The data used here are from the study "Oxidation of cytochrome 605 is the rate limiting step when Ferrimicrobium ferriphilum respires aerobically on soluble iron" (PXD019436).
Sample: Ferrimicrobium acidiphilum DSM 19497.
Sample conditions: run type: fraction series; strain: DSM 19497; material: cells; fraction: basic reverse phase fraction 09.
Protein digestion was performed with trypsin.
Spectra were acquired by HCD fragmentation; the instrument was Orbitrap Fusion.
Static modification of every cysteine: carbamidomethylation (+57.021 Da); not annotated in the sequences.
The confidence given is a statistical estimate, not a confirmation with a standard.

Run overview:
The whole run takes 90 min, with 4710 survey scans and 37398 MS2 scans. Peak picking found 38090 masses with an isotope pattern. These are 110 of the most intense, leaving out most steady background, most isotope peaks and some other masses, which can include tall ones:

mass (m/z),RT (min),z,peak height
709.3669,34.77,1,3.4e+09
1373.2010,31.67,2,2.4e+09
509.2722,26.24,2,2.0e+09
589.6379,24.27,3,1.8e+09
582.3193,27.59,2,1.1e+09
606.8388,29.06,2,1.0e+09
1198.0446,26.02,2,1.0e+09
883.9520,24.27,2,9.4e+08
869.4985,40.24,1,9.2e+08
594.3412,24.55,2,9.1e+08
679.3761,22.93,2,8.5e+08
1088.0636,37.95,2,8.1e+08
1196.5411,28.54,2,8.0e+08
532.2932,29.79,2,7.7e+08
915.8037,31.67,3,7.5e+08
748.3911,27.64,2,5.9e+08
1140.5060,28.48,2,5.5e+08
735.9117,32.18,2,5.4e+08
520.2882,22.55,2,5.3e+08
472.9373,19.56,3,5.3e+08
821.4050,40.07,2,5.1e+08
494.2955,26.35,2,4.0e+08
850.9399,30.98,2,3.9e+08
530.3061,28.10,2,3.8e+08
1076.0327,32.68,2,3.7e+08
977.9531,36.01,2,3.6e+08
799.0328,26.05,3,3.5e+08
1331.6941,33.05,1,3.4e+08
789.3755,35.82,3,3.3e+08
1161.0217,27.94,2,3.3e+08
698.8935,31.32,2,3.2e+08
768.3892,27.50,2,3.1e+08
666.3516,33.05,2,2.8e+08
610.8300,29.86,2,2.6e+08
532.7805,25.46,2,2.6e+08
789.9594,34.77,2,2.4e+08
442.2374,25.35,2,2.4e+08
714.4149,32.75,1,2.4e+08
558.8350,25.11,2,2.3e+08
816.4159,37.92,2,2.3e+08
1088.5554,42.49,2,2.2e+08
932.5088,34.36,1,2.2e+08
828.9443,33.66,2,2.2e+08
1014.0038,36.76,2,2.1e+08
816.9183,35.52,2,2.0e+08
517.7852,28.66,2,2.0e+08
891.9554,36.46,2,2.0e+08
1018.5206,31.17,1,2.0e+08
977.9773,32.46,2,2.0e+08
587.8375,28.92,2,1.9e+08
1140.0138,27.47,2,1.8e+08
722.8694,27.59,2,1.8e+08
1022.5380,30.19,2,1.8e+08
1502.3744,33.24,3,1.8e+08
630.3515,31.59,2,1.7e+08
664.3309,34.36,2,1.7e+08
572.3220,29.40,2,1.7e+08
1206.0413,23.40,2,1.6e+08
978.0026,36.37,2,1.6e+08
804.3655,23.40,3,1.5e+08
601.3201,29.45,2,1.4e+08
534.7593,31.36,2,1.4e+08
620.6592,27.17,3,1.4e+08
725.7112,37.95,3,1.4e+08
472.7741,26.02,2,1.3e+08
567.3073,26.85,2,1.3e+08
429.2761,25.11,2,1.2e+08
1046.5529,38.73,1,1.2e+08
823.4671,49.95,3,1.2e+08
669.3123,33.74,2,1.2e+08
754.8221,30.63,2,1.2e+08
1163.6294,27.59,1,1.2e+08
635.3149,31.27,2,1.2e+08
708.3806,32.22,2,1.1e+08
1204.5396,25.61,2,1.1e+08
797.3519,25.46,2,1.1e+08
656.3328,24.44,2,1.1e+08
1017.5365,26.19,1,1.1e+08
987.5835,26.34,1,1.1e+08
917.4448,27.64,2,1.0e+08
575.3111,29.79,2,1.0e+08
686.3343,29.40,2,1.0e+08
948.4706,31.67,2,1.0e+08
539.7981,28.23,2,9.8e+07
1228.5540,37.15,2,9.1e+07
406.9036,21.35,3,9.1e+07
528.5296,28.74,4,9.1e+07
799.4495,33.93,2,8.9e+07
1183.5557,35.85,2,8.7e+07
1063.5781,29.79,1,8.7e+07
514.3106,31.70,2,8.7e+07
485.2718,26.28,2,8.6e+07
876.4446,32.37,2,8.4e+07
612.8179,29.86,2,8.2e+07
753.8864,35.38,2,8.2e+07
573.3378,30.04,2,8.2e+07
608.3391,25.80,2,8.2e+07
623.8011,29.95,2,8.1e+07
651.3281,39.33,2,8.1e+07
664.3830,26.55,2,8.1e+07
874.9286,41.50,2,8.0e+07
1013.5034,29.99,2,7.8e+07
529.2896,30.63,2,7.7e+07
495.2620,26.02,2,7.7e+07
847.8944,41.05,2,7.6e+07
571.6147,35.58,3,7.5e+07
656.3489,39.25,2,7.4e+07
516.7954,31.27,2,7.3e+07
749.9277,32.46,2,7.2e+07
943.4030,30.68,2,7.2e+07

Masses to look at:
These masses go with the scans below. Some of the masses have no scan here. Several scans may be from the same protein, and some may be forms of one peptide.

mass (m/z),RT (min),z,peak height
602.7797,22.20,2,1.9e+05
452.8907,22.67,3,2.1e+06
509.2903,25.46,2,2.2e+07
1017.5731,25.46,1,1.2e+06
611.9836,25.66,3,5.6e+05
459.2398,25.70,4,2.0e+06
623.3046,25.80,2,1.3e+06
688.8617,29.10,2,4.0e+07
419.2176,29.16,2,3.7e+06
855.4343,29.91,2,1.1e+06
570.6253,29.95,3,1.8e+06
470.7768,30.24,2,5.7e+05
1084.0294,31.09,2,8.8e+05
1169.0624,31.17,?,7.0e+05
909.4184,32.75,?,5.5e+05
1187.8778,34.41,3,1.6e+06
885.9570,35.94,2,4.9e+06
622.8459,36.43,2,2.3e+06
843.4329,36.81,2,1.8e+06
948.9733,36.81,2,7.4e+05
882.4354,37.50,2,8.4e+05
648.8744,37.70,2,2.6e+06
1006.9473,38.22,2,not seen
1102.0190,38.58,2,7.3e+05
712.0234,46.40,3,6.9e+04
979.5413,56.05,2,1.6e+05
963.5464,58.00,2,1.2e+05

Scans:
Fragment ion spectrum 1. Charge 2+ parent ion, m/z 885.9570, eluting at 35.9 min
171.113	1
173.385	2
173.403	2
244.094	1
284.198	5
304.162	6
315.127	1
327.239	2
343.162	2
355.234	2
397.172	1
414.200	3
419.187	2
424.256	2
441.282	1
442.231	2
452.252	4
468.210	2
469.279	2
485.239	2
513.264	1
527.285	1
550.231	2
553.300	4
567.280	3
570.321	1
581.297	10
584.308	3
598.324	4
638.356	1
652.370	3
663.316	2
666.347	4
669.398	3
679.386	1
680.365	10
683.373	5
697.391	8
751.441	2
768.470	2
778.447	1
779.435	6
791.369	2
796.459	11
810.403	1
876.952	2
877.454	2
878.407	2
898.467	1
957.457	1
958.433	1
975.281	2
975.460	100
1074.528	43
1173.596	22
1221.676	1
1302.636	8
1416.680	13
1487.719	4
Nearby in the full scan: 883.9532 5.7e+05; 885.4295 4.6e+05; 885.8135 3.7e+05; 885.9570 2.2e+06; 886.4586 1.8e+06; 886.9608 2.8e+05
Assignments: y2 +ER (304.16), y3 +D (419.19), y4 +M (550.23), y5 +L (663.32), y6 +Q (791.37), y7 +S (878.41), y8 +P (975.46), y9 +V (1074.53), y10 +V (1173.60), y11 +E (1302.64), y12 +N (1416.68), y13 +A (1487.72), b2 +IG (171.11), b3 +L (284.20), b4 +A (355.23), b5 +N (469.28), b6 +E (598.32), b7 +V (697.39), b8 +V (796.46), b12 (1221.68), y8-H2O (957.46), y8-NH3 (958.43), b5-NH3 (452.25), b6-NH3 (581.30), b7-H2O (679.39), b7-NH3 (680.37), b8-H2O (778.45), b8-NH3 (779.44), a4 (327.24), a5 (441.28), a7 (669.40), prec-H2O 2+ (876.95), prec-NH3 2+ (877.45), int(NE) (244.09), int(NEV) (343.16), int(ANEV) (414.20), int(NEVV) (442.23)
Proposed peptide: IGLANEVVPSQLMDER
Match probability: 99%
Source protein: Putative polyketide biosynthesis enoyl-CoA hydratase PksH (pksH, A0A0D8FW65)

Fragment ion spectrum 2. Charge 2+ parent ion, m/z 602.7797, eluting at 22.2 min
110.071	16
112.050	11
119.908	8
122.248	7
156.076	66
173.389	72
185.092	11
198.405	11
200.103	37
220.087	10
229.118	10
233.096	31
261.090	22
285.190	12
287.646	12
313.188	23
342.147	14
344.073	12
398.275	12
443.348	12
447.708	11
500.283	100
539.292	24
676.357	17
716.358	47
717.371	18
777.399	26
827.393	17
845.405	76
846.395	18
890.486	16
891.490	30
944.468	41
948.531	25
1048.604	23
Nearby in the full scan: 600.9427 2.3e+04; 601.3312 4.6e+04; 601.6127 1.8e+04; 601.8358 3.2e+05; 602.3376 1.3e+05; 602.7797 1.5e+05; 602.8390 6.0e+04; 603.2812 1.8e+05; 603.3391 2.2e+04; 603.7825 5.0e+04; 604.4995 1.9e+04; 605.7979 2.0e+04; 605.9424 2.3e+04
Assignments: y4 (500.28), y6 +TD (716.36), y7 +E (845.41), y8 +V (944.47), b2 +EM (261.09), y7-H2O (827.39), b3-H2O (342.15), a2 (233.10)
Proposed peptide: EMVETDPEVR
Match probability: 90%
Source protein: DNA polymerase III subunit alpha (dnaE, A0A0D8FRC1)

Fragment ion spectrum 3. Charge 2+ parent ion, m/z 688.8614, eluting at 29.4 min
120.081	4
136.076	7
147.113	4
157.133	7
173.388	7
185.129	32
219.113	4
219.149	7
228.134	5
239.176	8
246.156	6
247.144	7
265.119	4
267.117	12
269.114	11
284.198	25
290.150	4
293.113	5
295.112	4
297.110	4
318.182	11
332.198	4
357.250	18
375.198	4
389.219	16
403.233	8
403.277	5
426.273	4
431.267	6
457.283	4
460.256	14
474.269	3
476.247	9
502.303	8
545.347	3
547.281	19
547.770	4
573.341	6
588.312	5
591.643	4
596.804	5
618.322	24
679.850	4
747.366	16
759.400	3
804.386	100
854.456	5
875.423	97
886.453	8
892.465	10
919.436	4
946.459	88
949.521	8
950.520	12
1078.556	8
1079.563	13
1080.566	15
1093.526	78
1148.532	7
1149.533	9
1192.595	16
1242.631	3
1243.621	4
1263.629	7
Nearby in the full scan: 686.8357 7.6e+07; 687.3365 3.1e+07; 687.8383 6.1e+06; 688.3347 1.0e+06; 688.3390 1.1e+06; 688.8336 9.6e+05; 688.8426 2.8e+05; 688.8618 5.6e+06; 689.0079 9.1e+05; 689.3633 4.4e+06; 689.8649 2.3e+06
Assignments: y2 +AR (246.16), y3 +E (375.20), y4 +T (476.25), y5 +A (547.28), y6 +A (618.32), y7 +E (747.37), y8 +G (804.39), y9 +A (875.42), y10 +A (946.46), y11 +F (1093.53), y12 +V (1192.60), y12 2+ (596.80), y13 +A (1263.63), b2 +IA (185.13), b3 +V (284.20), b4 +F (431.27), b5 +A (502.30), b6 +A (573.34), b8 +GE (759.40), a2 (157.13), a6 (545.35), int(FA) (219.11), int(VF-CO) (219.15), int(VF) (247.14), int(FAA) (290.15), int(AVF) (318.18), int(AVFA) (389.22), imm(F) (120.08)
Proposed peptide: IAVFAAGEAATEAR
Match probability: 99%
Source protein: Large ribosomal subunit protein uL1 (rplA, A0A0D8FYQ8)

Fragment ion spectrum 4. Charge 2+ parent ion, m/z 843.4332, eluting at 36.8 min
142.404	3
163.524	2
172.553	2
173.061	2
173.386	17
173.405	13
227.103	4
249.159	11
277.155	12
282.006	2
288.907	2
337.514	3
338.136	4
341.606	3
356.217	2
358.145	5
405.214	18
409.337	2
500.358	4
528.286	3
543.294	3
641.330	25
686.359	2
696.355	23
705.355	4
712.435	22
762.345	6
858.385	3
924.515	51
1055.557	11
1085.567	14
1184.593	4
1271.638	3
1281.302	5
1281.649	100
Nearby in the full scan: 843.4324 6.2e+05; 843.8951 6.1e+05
Assignments: y4 (500.36), y6 +PD (712.44), y8 +PD (924.52), y9 +M (1055.56), y9 2+ (528.29), y10 +E (1184.59), y11 +P (1281.65), y11 2+ (641.33), y12 2+ +Q (705.36), b2 +LY (277.16), b3 +Q (405.21), b6 +PEM (762.35), y12-H2O 2+ (696.36), a2 (249.16), int(PE) (227.10), int(PEM) (358.15)
Proposed peptide: LYQPEMPDPDLVIR
Match probability: 99%
Source protein: Isoprenyl transferase (FEAC_22620, A0A0D8FRS3)

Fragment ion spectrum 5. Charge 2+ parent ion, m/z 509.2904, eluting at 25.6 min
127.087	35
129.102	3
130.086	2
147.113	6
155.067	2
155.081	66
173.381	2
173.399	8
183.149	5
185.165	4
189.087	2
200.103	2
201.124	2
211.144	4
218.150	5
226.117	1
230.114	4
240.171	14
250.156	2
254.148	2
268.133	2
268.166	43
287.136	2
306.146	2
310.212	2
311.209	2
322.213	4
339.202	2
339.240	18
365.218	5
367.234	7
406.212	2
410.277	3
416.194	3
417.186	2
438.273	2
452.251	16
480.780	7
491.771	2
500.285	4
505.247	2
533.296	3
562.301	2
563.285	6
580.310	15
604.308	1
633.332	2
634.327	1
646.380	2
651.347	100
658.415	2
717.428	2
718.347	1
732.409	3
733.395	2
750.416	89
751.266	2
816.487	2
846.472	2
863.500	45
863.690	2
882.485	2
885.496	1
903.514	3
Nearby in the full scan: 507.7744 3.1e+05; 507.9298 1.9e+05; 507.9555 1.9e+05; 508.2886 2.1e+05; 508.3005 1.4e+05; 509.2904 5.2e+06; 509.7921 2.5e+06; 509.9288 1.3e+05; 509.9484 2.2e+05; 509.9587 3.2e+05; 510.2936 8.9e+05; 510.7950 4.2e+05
Assignments: y1 +K (147.11), y2 +A (218.15), y3 +F (365.22), y4 +S (452.25), y5 +Q (580.31), y6 +A (651.35), y7 +V (750.42), y8 +L (863.50), y9 2+ +P (480.78), b2 +GP (155.08), b3 +L (268.17), b4 +V (367.23), b5 +A (438.27), y1-H2O (129.10), y1-NH3 (130.09), y2-NH3 (201.12), y5-H2O (562.30), y5-NH3 (563.29), y6-H2O (633.33), y7-H2O (732.41), y7-NH3 (733.40), y8-NH3 (846.47), b3-H2O (250.16), a2 (127.09), a3 (240.17), a4 (339.24), a5 (410.28), prec-H2O 2+ (500.29), int(PL-CO) (183.15), int(AQ) (200.10), int(PL) (211.14), int(AQS) (287.14), int(SFA) (306.15), int(PLV) (310.21)
Proposed peptide: GPLVAQSFAK
Match probability: 99%
Source protein: enoyl-CoA hydratase (echA82, A0A0D8FW71)

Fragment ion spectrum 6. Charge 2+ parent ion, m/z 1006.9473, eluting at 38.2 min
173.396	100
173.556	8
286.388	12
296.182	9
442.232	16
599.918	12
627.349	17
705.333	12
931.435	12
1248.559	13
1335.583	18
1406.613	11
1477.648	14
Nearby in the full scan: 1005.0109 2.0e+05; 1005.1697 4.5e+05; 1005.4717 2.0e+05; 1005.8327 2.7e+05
Assignments: y6 (705.33), y11 (1248.56), y12 +S (1335.58), y13 +A (1406.61), y14 +A (1477.65)
Proposed peptide: AFWMAASGEEIDAVEACR
Match probability: 90%
Source protein: Putative polyketide biosynthesis enoyl-CoA hydratase PksH (pksH, A0A0D8FW65)

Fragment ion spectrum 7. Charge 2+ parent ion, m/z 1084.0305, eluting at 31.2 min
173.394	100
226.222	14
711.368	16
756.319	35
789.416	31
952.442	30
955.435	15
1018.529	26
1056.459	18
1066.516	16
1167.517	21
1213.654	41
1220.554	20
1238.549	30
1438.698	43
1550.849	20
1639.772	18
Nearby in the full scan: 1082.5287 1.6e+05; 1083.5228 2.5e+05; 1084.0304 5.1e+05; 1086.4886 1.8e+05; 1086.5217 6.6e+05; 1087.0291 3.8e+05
Assignments: nothing assigned
Proposed peptide: unassigned

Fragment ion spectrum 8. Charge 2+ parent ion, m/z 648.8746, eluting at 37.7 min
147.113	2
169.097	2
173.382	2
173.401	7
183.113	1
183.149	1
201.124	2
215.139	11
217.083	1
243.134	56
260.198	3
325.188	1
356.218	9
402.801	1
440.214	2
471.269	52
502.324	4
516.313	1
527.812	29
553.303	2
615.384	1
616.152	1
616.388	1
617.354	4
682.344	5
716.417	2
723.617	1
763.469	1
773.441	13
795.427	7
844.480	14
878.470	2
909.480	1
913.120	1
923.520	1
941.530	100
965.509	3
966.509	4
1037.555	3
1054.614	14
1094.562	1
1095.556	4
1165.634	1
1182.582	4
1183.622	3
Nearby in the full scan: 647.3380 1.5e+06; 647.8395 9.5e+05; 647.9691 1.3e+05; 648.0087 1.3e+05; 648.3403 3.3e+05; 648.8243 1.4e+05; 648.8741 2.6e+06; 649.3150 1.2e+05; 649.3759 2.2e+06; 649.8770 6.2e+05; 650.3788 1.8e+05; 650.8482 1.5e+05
Assignments: y1 +K (147.11), y2 +I (260.20), y4 +IE (502.32), y5 +D (617.35), y6 +V (716.42), y7 +G (773.44), y8 +A (844.48), y9 +P (941.53), y9 2+ (471.27), y10 +L (1054.61), y10 2+ (527.81), b2 +LE (243.13), b3 +L (356.22), b8 (795.43), b10 +IE (1037.56), y9-H2O (923.52), a2 (215.14), int(PA) (169.10), int(PAGV) (325.19), int(PAGVD) (440.21)
Proposed peptide: LELPAGVDIEIK
Match probability: 99%
Source protein: Small ribosomal subunit protein uS10 (rpsJ, A0A0D8FX42)

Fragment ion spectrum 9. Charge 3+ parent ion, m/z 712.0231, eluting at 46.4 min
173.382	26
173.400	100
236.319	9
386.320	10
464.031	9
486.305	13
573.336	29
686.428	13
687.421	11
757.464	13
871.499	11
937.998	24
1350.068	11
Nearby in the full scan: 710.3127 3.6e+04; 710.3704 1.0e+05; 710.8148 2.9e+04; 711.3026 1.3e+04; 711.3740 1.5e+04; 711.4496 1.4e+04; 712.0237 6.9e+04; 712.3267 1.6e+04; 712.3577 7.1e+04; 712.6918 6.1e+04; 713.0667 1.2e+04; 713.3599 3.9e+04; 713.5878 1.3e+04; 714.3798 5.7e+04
Assignments: y4 (486.31), y5 +S (573.34), y6 +L (686.43), y7 +A (757.46), y8 +N (871.50)
Proposed peptide: EMGQYFHWALNALSTLPR
Match probability: 90%
Source protein: enoyl-CoA hydratase (echA82, A0A0D8FW71)

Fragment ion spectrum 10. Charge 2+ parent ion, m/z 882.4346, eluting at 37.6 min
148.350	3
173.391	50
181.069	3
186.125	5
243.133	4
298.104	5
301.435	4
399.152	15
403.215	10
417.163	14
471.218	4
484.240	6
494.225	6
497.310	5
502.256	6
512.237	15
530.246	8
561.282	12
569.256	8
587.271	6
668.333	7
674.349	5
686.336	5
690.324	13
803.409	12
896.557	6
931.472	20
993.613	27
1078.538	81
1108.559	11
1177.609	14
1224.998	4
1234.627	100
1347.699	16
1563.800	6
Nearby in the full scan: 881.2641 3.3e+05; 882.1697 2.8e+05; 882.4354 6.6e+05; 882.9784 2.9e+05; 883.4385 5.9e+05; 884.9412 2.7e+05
Assignments: y3 +PMR (403.22), y5 +GT (561.28), y6 +E (690.32), y7 +L (803.41), y8 +Q (931.47), y9 +F (1078.54), y10 +V (1177.61), y11 +G (1234.63), y12 +I (1347.70), y14 +DT (1563.80), b4 (417.16), b5 +I (530.25), b6 +G (587.27), b7 +V (686.34), b3-H2O (298.10), b4-H2O (399.15), b5-H2O (512.24), b6-H2O (569.26), b7-H2O (668.33), int(LE) (243.13)
Proposed peptide: EADTIGVFQLEGTPMR
Match probability: 99%
Source protein: DNA polymerase III subunit alpha (dnaE, A0A0D8FRC1)

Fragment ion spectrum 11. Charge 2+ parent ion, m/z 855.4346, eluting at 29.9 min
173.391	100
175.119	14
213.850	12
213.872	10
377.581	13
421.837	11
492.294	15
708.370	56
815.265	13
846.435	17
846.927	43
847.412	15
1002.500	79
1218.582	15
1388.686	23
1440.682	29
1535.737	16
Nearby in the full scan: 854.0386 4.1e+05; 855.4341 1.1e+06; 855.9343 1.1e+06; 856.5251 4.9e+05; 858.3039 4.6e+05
Assignments: y1 +R (175.12), y4 +AVF (492.29), y6 +SE (708.37), y12 (1440.68), b8 (1002.50), b10 +SE (1218.58), b12 +AV (1388.69), b13 +F (1535.74), prec-H2O 2+ (846.44), prec-NH3 2+ (846.93)
Proposed peptide: LRDQQVFDSEAVFR
Match probability: 90%
Source protein: Riboflavin biosynthesis protein (ribF, A0A0D8FWS2)

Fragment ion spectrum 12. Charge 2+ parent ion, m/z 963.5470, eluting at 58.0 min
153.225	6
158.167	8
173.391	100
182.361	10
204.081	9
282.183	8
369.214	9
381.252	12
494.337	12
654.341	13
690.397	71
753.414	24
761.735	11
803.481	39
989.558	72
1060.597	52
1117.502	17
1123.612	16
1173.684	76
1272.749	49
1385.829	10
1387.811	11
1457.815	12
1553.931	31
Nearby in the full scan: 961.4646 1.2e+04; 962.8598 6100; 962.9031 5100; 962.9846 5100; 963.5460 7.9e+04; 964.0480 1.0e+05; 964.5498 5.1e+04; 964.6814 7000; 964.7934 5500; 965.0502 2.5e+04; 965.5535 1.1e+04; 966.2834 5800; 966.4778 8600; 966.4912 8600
Assignments: y6 (690.40), y7 +L (803.48), y8 +W (989.56), y9 +A (1060.60), y10 +L (1173.68), y11 +V (1272.75), y12 +L (1385.83), y14 +PA (1553.93), b7 (654.34), b8 +V (753.41), b11 +LAW (1123.61), int(PAL) (282.18), int(LSPA) (369.21), int(PALV) (381.25), int(PALVL) (494.34)
Proposed peptide: DGLSPALVLAWLPYVVGR
Match probability: 90%
Source protein: Putative polyketide biosynthesis enoyl-CoA hydratase PksH (pksH, A0A0D8FW65)

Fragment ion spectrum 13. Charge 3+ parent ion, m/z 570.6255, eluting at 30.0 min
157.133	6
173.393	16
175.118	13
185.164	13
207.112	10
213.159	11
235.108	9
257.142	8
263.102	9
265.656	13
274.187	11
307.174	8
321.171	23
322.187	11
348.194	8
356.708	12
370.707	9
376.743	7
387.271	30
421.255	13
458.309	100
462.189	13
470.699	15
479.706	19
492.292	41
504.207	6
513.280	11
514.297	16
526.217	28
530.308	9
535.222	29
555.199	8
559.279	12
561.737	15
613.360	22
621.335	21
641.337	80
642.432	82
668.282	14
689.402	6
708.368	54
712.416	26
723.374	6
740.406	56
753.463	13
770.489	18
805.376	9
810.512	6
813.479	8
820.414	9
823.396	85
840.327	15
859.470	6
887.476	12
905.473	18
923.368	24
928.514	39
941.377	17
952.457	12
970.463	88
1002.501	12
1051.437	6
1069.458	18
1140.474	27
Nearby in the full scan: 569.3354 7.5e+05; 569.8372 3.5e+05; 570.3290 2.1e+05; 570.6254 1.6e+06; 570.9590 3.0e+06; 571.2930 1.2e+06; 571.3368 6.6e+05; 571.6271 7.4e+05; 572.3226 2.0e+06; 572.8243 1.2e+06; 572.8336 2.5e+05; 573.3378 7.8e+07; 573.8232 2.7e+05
The same neutral mass as scan 11, in a different charge state and at about the same time. Shared peaks include that scan's b8, y1, y4 and y6.
Assignments: y1 +R (175.12), y2 +F (322.19), y3 +V (421.26), y4 +A (492.29), y5 +E (621.34), y6 +S (708.37), y7 +D (823.40), y8 +F (970.46), b4 (513.28), b4 2+ (257.14), b5 +Q (641.34), b5 2+ (321.17), b6 +V (740.41), b6 2+ (370.71), b7 +F (887.48), b8 +D (1002.50), y7-H2O (805.38), y8-H2O (952.46), b6-NH3 (723.37), int(FD-CO) (235.11), int(FD) (263.10)
Proposed peptide: LRDQQVFDSEAVFR
Match probability: 99%
Source protein: Riboflavin biosynthesis protein (ribF, A0A0D8FWS2)

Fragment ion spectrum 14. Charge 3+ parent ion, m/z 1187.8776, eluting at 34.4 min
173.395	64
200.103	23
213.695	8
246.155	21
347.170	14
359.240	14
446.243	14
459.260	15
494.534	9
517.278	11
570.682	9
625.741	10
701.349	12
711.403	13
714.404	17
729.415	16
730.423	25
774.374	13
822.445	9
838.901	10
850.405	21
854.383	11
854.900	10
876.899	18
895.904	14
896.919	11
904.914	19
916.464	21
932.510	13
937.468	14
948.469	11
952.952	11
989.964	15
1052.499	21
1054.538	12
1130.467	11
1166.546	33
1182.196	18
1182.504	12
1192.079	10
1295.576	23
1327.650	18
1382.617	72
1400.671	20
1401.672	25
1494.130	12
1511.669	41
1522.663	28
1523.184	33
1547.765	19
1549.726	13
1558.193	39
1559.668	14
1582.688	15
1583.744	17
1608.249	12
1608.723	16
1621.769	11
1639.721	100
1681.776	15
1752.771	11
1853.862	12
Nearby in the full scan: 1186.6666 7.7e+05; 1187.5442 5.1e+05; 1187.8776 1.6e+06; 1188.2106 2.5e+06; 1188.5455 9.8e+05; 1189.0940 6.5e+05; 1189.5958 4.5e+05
Assignments: y2 +AR (246.16), y3 +I (359.24), y7 (822.45), y8 +D (937.47), y9 +D (1052.50), y10 +N (1166.55), y11 +E (1295.58), y12 +S (1382.62), y13 +E (1511.67), y14 +A (1582.69), y15 +G (1639.72), y16 +I (1752.77), y16 2+ (876.90), y17 +T (1853.86), y28 2+ (1522.66), y29 2+ +A (1558.19), b2 +AQ (200.10), b3 +F (347.17), b4 +V (446.24), b5 +A (517.28), b9 (916.46), b14 (1400.67), b15 +F (1547.77), b15 2+ (774.37), b16 2+ +C (854.38), b17 2+ +T (904.91), b19 2+ +IG (989.96), b17-H2O 2+ (895.90), b18-NH3 2+ (952.95), b14 isotope (1401.67)
Proposed peptide: AQFVAGGERPAGCVFCTIGAESENDDSNYVIAR via the M+1 peak
Match probability: 99%
Source protein: AP-4-A phosphorylase (FEAC_02630, A0A0D8FXM1)

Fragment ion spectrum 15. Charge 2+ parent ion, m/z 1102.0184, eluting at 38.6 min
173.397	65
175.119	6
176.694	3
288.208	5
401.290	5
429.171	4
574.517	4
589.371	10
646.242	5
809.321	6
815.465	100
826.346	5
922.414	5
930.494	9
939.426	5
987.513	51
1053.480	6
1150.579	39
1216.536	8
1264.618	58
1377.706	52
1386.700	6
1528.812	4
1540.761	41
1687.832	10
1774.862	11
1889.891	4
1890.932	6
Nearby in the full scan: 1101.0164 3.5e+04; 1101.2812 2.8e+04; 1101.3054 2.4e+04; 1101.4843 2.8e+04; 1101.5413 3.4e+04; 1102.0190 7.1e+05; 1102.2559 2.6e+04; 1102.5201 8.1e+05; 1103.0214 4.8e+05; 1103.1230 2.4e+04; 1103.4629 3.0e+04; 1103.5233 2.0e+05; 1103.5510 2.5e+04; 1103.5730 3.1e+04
Assignments: y1 +R (175.12), y2 +L (288.21), y3 +L (401.29), y5 +ST (589.37), y7 +PE (815.47), y8 +D (930.49), y9 +G (987.51), y10 +Y (1150.58), y11 +N (1264.62), y12 +L (1377.71), y13 +Y (1540.76), y14 +F (1687.83), y15 +S (1774.86), y16 +D (1889.89), b4 (429.17), b7 +SFY (826.35), b8 +L (939.43), b9 +N (1053.48), b10 +Y (1216.54), b6-NH3 (646.24), b7-NH3 (809.32)
Proposed peptide: ANQDSFYLNYGDPESTLLR
Match probability: 99%
Source protein: Phenylalanine--tRNA ligase alpha subunit (pheS, A0A0D8FTR1)

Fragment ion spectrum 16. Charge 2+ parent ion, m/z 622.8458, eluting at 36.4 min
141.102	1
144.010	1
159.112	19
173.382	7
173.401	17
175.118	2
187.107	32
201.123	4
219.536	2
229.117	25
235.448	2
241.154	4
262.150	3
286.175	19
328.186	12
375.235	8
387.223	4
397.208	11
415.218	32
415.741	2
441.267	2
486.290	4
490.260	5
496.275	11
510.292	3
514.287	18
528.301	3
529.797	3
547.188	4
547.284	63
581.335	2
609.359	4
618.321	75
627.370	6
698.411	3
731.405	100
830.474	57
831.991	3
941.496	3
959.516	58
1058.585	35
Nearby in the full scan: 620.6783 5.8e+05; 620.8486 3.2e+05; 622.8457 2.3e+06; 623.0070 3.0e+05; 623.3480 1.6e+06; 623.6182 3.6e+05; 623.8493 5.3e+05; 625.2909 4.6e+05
Assignments: y1 +R (175.12), y2 +S (262.15), y3 +L (375.24), y4 +D (490.26), y5 +G (547.28), y6 +A (618.32), y7 +I (731.41), y8 +V (830.47), y8 2+ (415.74), y9 +E (959.52), y10 +V (1058.59), y10 2+ (529.80), b2 +SV (187.11), b3 +V (286.18), b4 +E (415.22), b5 +V (514.29), b6 +I (627.37), b7 +A (698.41), y9-H2O (941.50), b4-H2O (397.21), b5-H2O (496.28), b6-H2O (609.36), a2 (159.11), a4 (387.22), a5 (486.29), int(LS) (201.12), int(VE) (229.12), int(VVE) (328.19), int(VEVI) (441.27)
Proposed peptide: SVVEVIAGDLSR
Match probability: 99%
Source protein: D-inositol-3-phosphate glycosyltransferase (mshA5, A0A0D8FYD9)

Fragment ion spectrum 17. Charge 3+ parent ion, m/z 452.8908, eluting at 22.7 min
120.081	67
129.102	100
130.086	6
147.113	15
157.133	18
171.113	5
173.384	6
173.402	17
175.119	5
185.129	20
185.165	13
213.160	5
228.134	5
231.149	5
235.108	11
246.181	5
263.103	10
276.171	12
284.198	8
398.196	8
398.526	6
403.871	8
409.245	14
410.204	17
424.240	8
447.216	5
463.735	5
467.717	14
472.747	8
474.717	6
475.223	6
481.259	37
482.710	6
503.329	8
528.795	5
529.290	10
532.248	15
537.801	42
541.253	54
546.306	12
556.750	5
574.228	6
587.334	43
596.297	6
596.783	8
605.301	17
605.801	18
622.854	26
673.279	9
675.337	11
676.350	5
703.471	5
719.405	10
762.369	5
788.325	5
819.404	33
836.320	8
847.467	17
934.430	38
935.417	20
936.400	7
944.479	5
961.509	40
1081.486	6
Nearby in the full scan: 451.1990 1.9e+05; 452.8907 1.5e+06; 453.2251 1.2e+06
Assignments: y1 +K (147.11), y2 +V (246.18), y3 +Y (409.25), y4 +H (546.31), y5 +E (675.34), y6 +S (762.37), y7 +G (819.40), y7 2+ (410.20), y8 +D (934.43), y8 2+ (467.72), y9 +F (1081.49), y9 2+ (541.25), y10 2+ +K (605.30), y10 3+ (403.87), b2 +FK (276.17), b8 2+ (474.72), y1-H2O (129.10), y1-NH3 (130.09), y9-H2O 2+ (532.25), y10-H2O 2+ (596.30), b10-H2O 2+ (596.78), prec-NH3 3+ (447.22), imm(F) (120.08), b8 2+ isotope (475.22), y10 2+ isotope (605.80)
Proposed peptide: FKFDGSEHYVK
Match probability: 99%
Source protein: DNA polymerase III subunit alpha (dnaE, A0A0D8FRC1)
Apparently also in the isolation window: LAVINGATDKVTR/3 at m/z 453.26, with y1 (175.12), b2 (185.13), b3 (284.20), y4 (503.33), y6 (719.41), y8 (847.47), y9 (961.51)

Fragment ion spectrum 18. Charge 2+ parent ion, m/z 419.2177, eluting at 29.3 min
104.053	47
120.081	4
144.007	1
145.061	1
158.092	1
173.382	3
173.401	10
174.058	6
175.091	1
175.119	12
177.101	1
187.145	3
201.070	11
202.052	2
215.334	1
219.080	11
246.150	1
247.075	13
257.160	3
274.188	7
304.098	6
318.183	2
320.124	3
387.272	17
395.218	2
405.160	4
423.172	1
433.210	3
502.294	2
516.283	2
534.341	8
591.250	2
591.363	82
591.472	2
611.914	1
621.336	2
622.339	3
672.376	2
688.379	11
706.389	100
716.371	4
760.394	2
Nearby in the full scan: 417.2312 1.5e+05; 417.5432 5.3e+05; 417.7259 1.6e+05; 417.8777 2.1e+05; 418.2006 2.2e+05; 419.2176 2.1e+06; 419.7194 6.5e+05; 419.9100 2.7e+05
Assignments: y1 +R (175.12), y2 +V (274.19), y3 +L (387.27), y4 +F (534.34), y5 +G (591.36), y6 +D (706.39), b2 +MD (247.08), b3 +G (304.10), y1-NH3 (158.09), y2-NH3 (257.16), y6-H2O (688.38), a2 (219.08), int(GFL) (318.18), int(DGF) (320.12), int(DGFL) (433.21), imm(M) (104.05), imm(F) (120.08)
Proposed peptide: MDGFLVR
Match probability: 99%
Source protein: enoyl-CoA hydratase (echA82, A0A0D8FW71)

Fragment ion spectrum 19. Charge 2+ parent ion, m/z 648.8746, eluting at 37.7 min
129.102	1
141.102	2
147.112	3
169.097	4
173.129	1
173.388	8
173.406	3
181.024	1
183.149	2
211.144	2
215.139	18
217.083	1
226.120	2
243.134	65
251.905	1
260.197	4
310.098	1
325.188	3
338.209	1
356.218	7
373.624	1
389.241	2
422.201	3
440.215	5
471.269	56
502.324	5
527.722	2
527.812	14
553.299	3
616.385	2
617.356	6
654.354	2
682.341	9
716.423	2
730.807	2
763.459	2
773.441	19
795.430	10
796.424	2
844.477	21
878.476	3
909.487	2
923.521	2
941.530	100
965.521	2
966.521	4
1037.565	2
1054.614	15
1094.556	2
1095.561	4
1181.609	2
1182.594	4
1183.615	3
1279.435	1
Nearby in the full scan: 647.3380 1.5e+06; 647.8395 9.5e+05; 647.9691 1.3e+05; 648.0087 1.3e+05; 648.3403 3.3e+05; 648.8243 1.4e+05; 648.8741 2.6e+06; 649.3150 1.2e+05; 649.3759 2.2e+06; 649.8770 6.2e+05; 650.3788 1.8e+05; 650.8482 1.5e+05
Same precursor as scan 8 and at about the same time. Recurring here: scan 8's y5, y6, y7, y8, y9, y9 2+, y10 and y10 2+.
Assignments: y1 +K (147.11), y2 +I (260.20), y3 +E (389.24), y4 +I (502.32), y5 +D (617.36), y6 +V (716.42), y7 +G (773.44), y8 +A (844.48), y9 +P (941.53), y9 2+ (471.27), y10 +L (1054.61), y10 2+ (527.81), b2 +LE (243.13), b3 +L (356.22), b8 (795.43), y1-H2O (129.10), y9-H2O (923.52), b3-H2O (338.21), a2 (215.14), int(PA-CO) (141.10), int(PA) (169.10), int(LP-CO) (183.15), int(LP) (211.14), int(PAG) (226.12), int(PAGV) (325.19), int(PAGVD) (440.22), int(PAGVDI) (553.30)
Proposed peptide: LELPAGVDIEIK
Match probability: 99%
Source protein: Small ribosomal subunit protein uS10 (rpsJ, A0A0D8FX42)

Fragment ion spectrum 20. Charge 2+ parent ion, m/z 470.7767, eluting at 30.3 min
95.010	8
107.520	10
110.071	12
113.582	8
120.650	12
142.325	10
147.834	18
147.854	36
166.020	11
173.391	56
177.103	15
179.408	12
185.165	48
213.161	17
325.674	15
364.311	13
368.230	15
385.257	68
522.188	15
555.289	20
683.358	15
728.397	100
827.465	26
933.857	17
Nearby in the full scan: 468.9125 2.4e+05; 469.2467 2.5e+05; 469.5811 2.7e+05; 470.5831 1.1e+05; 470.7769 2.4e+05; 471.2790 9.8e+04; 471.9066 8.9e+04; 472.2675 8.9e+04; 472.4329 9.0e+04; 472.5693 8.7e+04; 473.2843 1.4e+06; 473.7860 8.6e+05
Assignments: y3 +PIR (385.26), y6 +DLD (728.40), y7 +V (827.47), b2 +IV (213.16), y3-NH3 (368.23), a2 (185.17)
Proposed peptide: IVDLDPIR
Match probability: 90%
Source protein: DNA polymerase III subunit alpha (dnaE, A0A0D8FRC1)

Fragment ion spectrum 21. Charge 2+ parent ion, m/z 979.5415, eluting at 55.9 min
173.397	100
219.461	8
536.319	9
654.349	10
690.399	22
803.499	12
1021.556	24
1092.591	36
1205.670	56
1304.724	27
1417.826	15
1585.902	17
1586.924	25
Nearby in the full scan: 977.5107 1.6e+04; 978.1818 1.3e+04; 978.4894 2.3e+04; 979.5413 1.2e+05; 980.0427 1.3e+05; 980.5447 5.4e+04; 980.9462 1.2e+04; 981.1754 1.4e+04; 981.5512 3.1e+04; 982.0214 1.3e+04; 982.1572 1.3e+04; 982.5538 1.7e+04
Assignments: y6 (690.40), y8 +W(+31.99)L (1021.56), y9 +A (1092.59), y10 +L (1205.67), y11 +V (1304.72), y12 +L (1417.83), y14 +PA (1585.90), b7 (654.35)
Proposed peptide: DGLSPALVLAW(+31.99)LPYVVGR
Match probability: 40%
Alternative assignments: none of these, 60%
Source protein: Putative polyketide biosynthesis enoyl-CoA hydratase PksH (pksH, A0A0D8FW65), if the peptide is right

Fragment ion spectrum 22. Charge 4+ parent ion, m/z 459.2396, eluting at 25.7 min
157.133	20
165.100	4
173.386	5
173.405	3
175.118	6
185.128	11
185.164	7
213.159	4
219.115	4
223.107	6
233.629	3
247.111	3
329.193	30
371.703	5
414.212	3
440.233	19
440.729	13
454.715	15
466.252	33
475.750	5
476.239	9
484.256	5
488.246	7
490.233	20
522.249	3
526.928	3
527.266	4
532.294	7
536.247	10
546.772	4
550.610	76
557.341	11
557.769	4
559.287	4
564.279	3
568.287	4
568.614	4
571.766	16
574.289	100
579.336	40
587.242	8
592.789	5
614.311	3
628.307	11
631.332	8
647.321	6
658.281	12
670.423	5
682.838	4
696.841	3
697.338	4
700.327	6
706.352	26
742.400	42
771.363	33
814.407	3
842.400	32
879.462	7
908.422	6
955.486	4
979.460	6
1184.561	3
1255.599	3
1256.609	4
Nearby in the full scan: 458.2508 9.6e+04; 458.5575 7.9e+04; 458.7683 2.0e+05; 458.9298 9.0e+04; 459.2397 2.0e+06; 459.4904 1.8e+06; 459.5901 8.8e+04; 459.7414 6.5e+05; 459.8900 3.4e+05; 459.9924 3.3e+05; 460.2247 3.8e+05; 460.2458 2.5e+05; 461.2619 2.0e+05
Assignments: y1 +R (175.12), y3 +PG (329.19), y3 2+ (165.10), y4 +H (466.25), y4 2+ (233.63), y5 +L (579.34), y6 +Y (742.40), y6 2+ (371.70), y7 +H (879.46), y7 2+ (440.23), y8 2+ +A (475.75), y9 2+ +I (532.29), y11 2+ +DD (647.32), y13 3+ +ER (526.93), y14 3+ +A (550.61), y15 3+ +A (574.29), b2 +LA (185.13), b7 (771.36), b9 +IA (955.49), b10 2+ +H (546.77), b11 +Y (1255.60), b11 2+ (628.31), a2 (157.13), int(HYL) (414.21), y13 3+ isotope (527.27), b11 isotope (1256.61)
Proposed peptide: LAAERDDIAHYLHPGR
Match probability: 99%
Source protein: Phenylalanine--tRNA ligase alpha subunit (pheS, A0A0D8FTR1)

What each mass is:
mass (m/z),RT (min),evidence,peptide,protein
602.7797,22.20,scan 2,EMVETDPEVR,dnaE
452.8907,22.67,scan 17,FKFDGSEHYVK,dnaE
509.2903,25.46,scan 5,GPLVAQSFAK,echA82
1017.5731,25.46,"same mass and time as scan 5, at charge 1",GPLVAQSFAK,echA82
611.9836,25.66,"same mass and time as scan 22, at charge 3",LAAERDDIAHYLHPGR,pheS
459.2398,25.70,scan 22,LAAERDDIAHYLHPGR,pheS
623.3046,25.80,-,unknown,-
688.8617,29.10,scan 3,IAVFAAGEAATEAR,rplA
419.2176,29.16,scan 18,MDGFLVR,echA82
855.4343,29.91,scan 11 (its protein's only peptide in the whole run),LRDQQVFDSEAVFR,ribF (rests on one peptide)
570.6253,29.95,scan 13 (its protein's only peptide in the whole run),LRDQQVFDSEAVFR,ribF (rests on one peptide)
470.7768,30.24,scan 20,IVDLDPIR,dnaE
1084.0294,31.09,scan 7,unknown,-
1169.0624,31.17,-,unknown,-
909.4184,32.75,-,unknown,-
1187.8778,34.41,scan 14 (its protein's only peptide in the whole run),AQFVAGGERPAGCVFCTIGAESENDDSNYVIAR via the M+1 peak,AP-4-A phosphorylase (A0A0D8FXM1) (rests on one peptide)
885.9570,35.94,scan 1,IGLANEVVPSQLMDER,pksH
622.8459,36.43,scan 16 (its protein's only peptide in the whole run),SVVEVIAGDLSR,mshA5 (rests on one peptide)
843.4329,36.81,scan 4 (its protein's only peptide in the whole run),LYQPEMPDPDLVIR,Isoprenyl transferase (A0A0D8FRS3) (rests on one peptide)
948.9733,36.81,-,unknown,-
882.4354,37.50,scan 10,EADTIGVFQLEGTPMR,dnaE
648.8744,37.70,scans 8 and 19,LELPAGVDIEIK,rpsJ
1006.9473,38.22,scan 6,AFWMAASGEEIDAVEACR,pksH
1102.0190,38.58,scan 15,ANQDSFYLNYGDPESTLLR,pheS
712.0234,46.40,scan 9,EMGQYFHWALNALSTLPR,echA82
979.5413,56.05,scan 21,DGLSPALVLAW(+31.99)LPYVVGR (only a guess),"pksH, if the peptide is right"
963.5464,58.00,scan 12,DGLSPALVLAWLPYVVGR,pksH

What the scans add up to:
- Scans 1, 6 and 12: 3 peptides of Putative polyketide biosynthesis enoyl-CoA hydratase PksH (pksH, A0A0D8FW65). These scans cover residues 129-146 and 149-182 of its 243 residues. Scan 21 may belong here too.
- Scans 2, 10, 17 and 20: 4 peptides of DNA polymerase III subunit alpha (dnaE, A0A0D8FRC1). These scans cover residues 249-259, 393-400, 513-522 and 634-649 of its 1186 residues.
- Scans 5, 9 and 18: 3 peptides of enoyl-CoA hydratase (echA82, A0A0D8FW71). These scans cover residues 1-7, 76-93 and 197-206 of its 257 residues.
- Scans 15 and 22: 2 peptides of Phenylalanine--tRNA ligase alpha subunit (pheS, A0A0D8FTR1). These scans cover residues 94-109 and 163-181 of its 356 residues.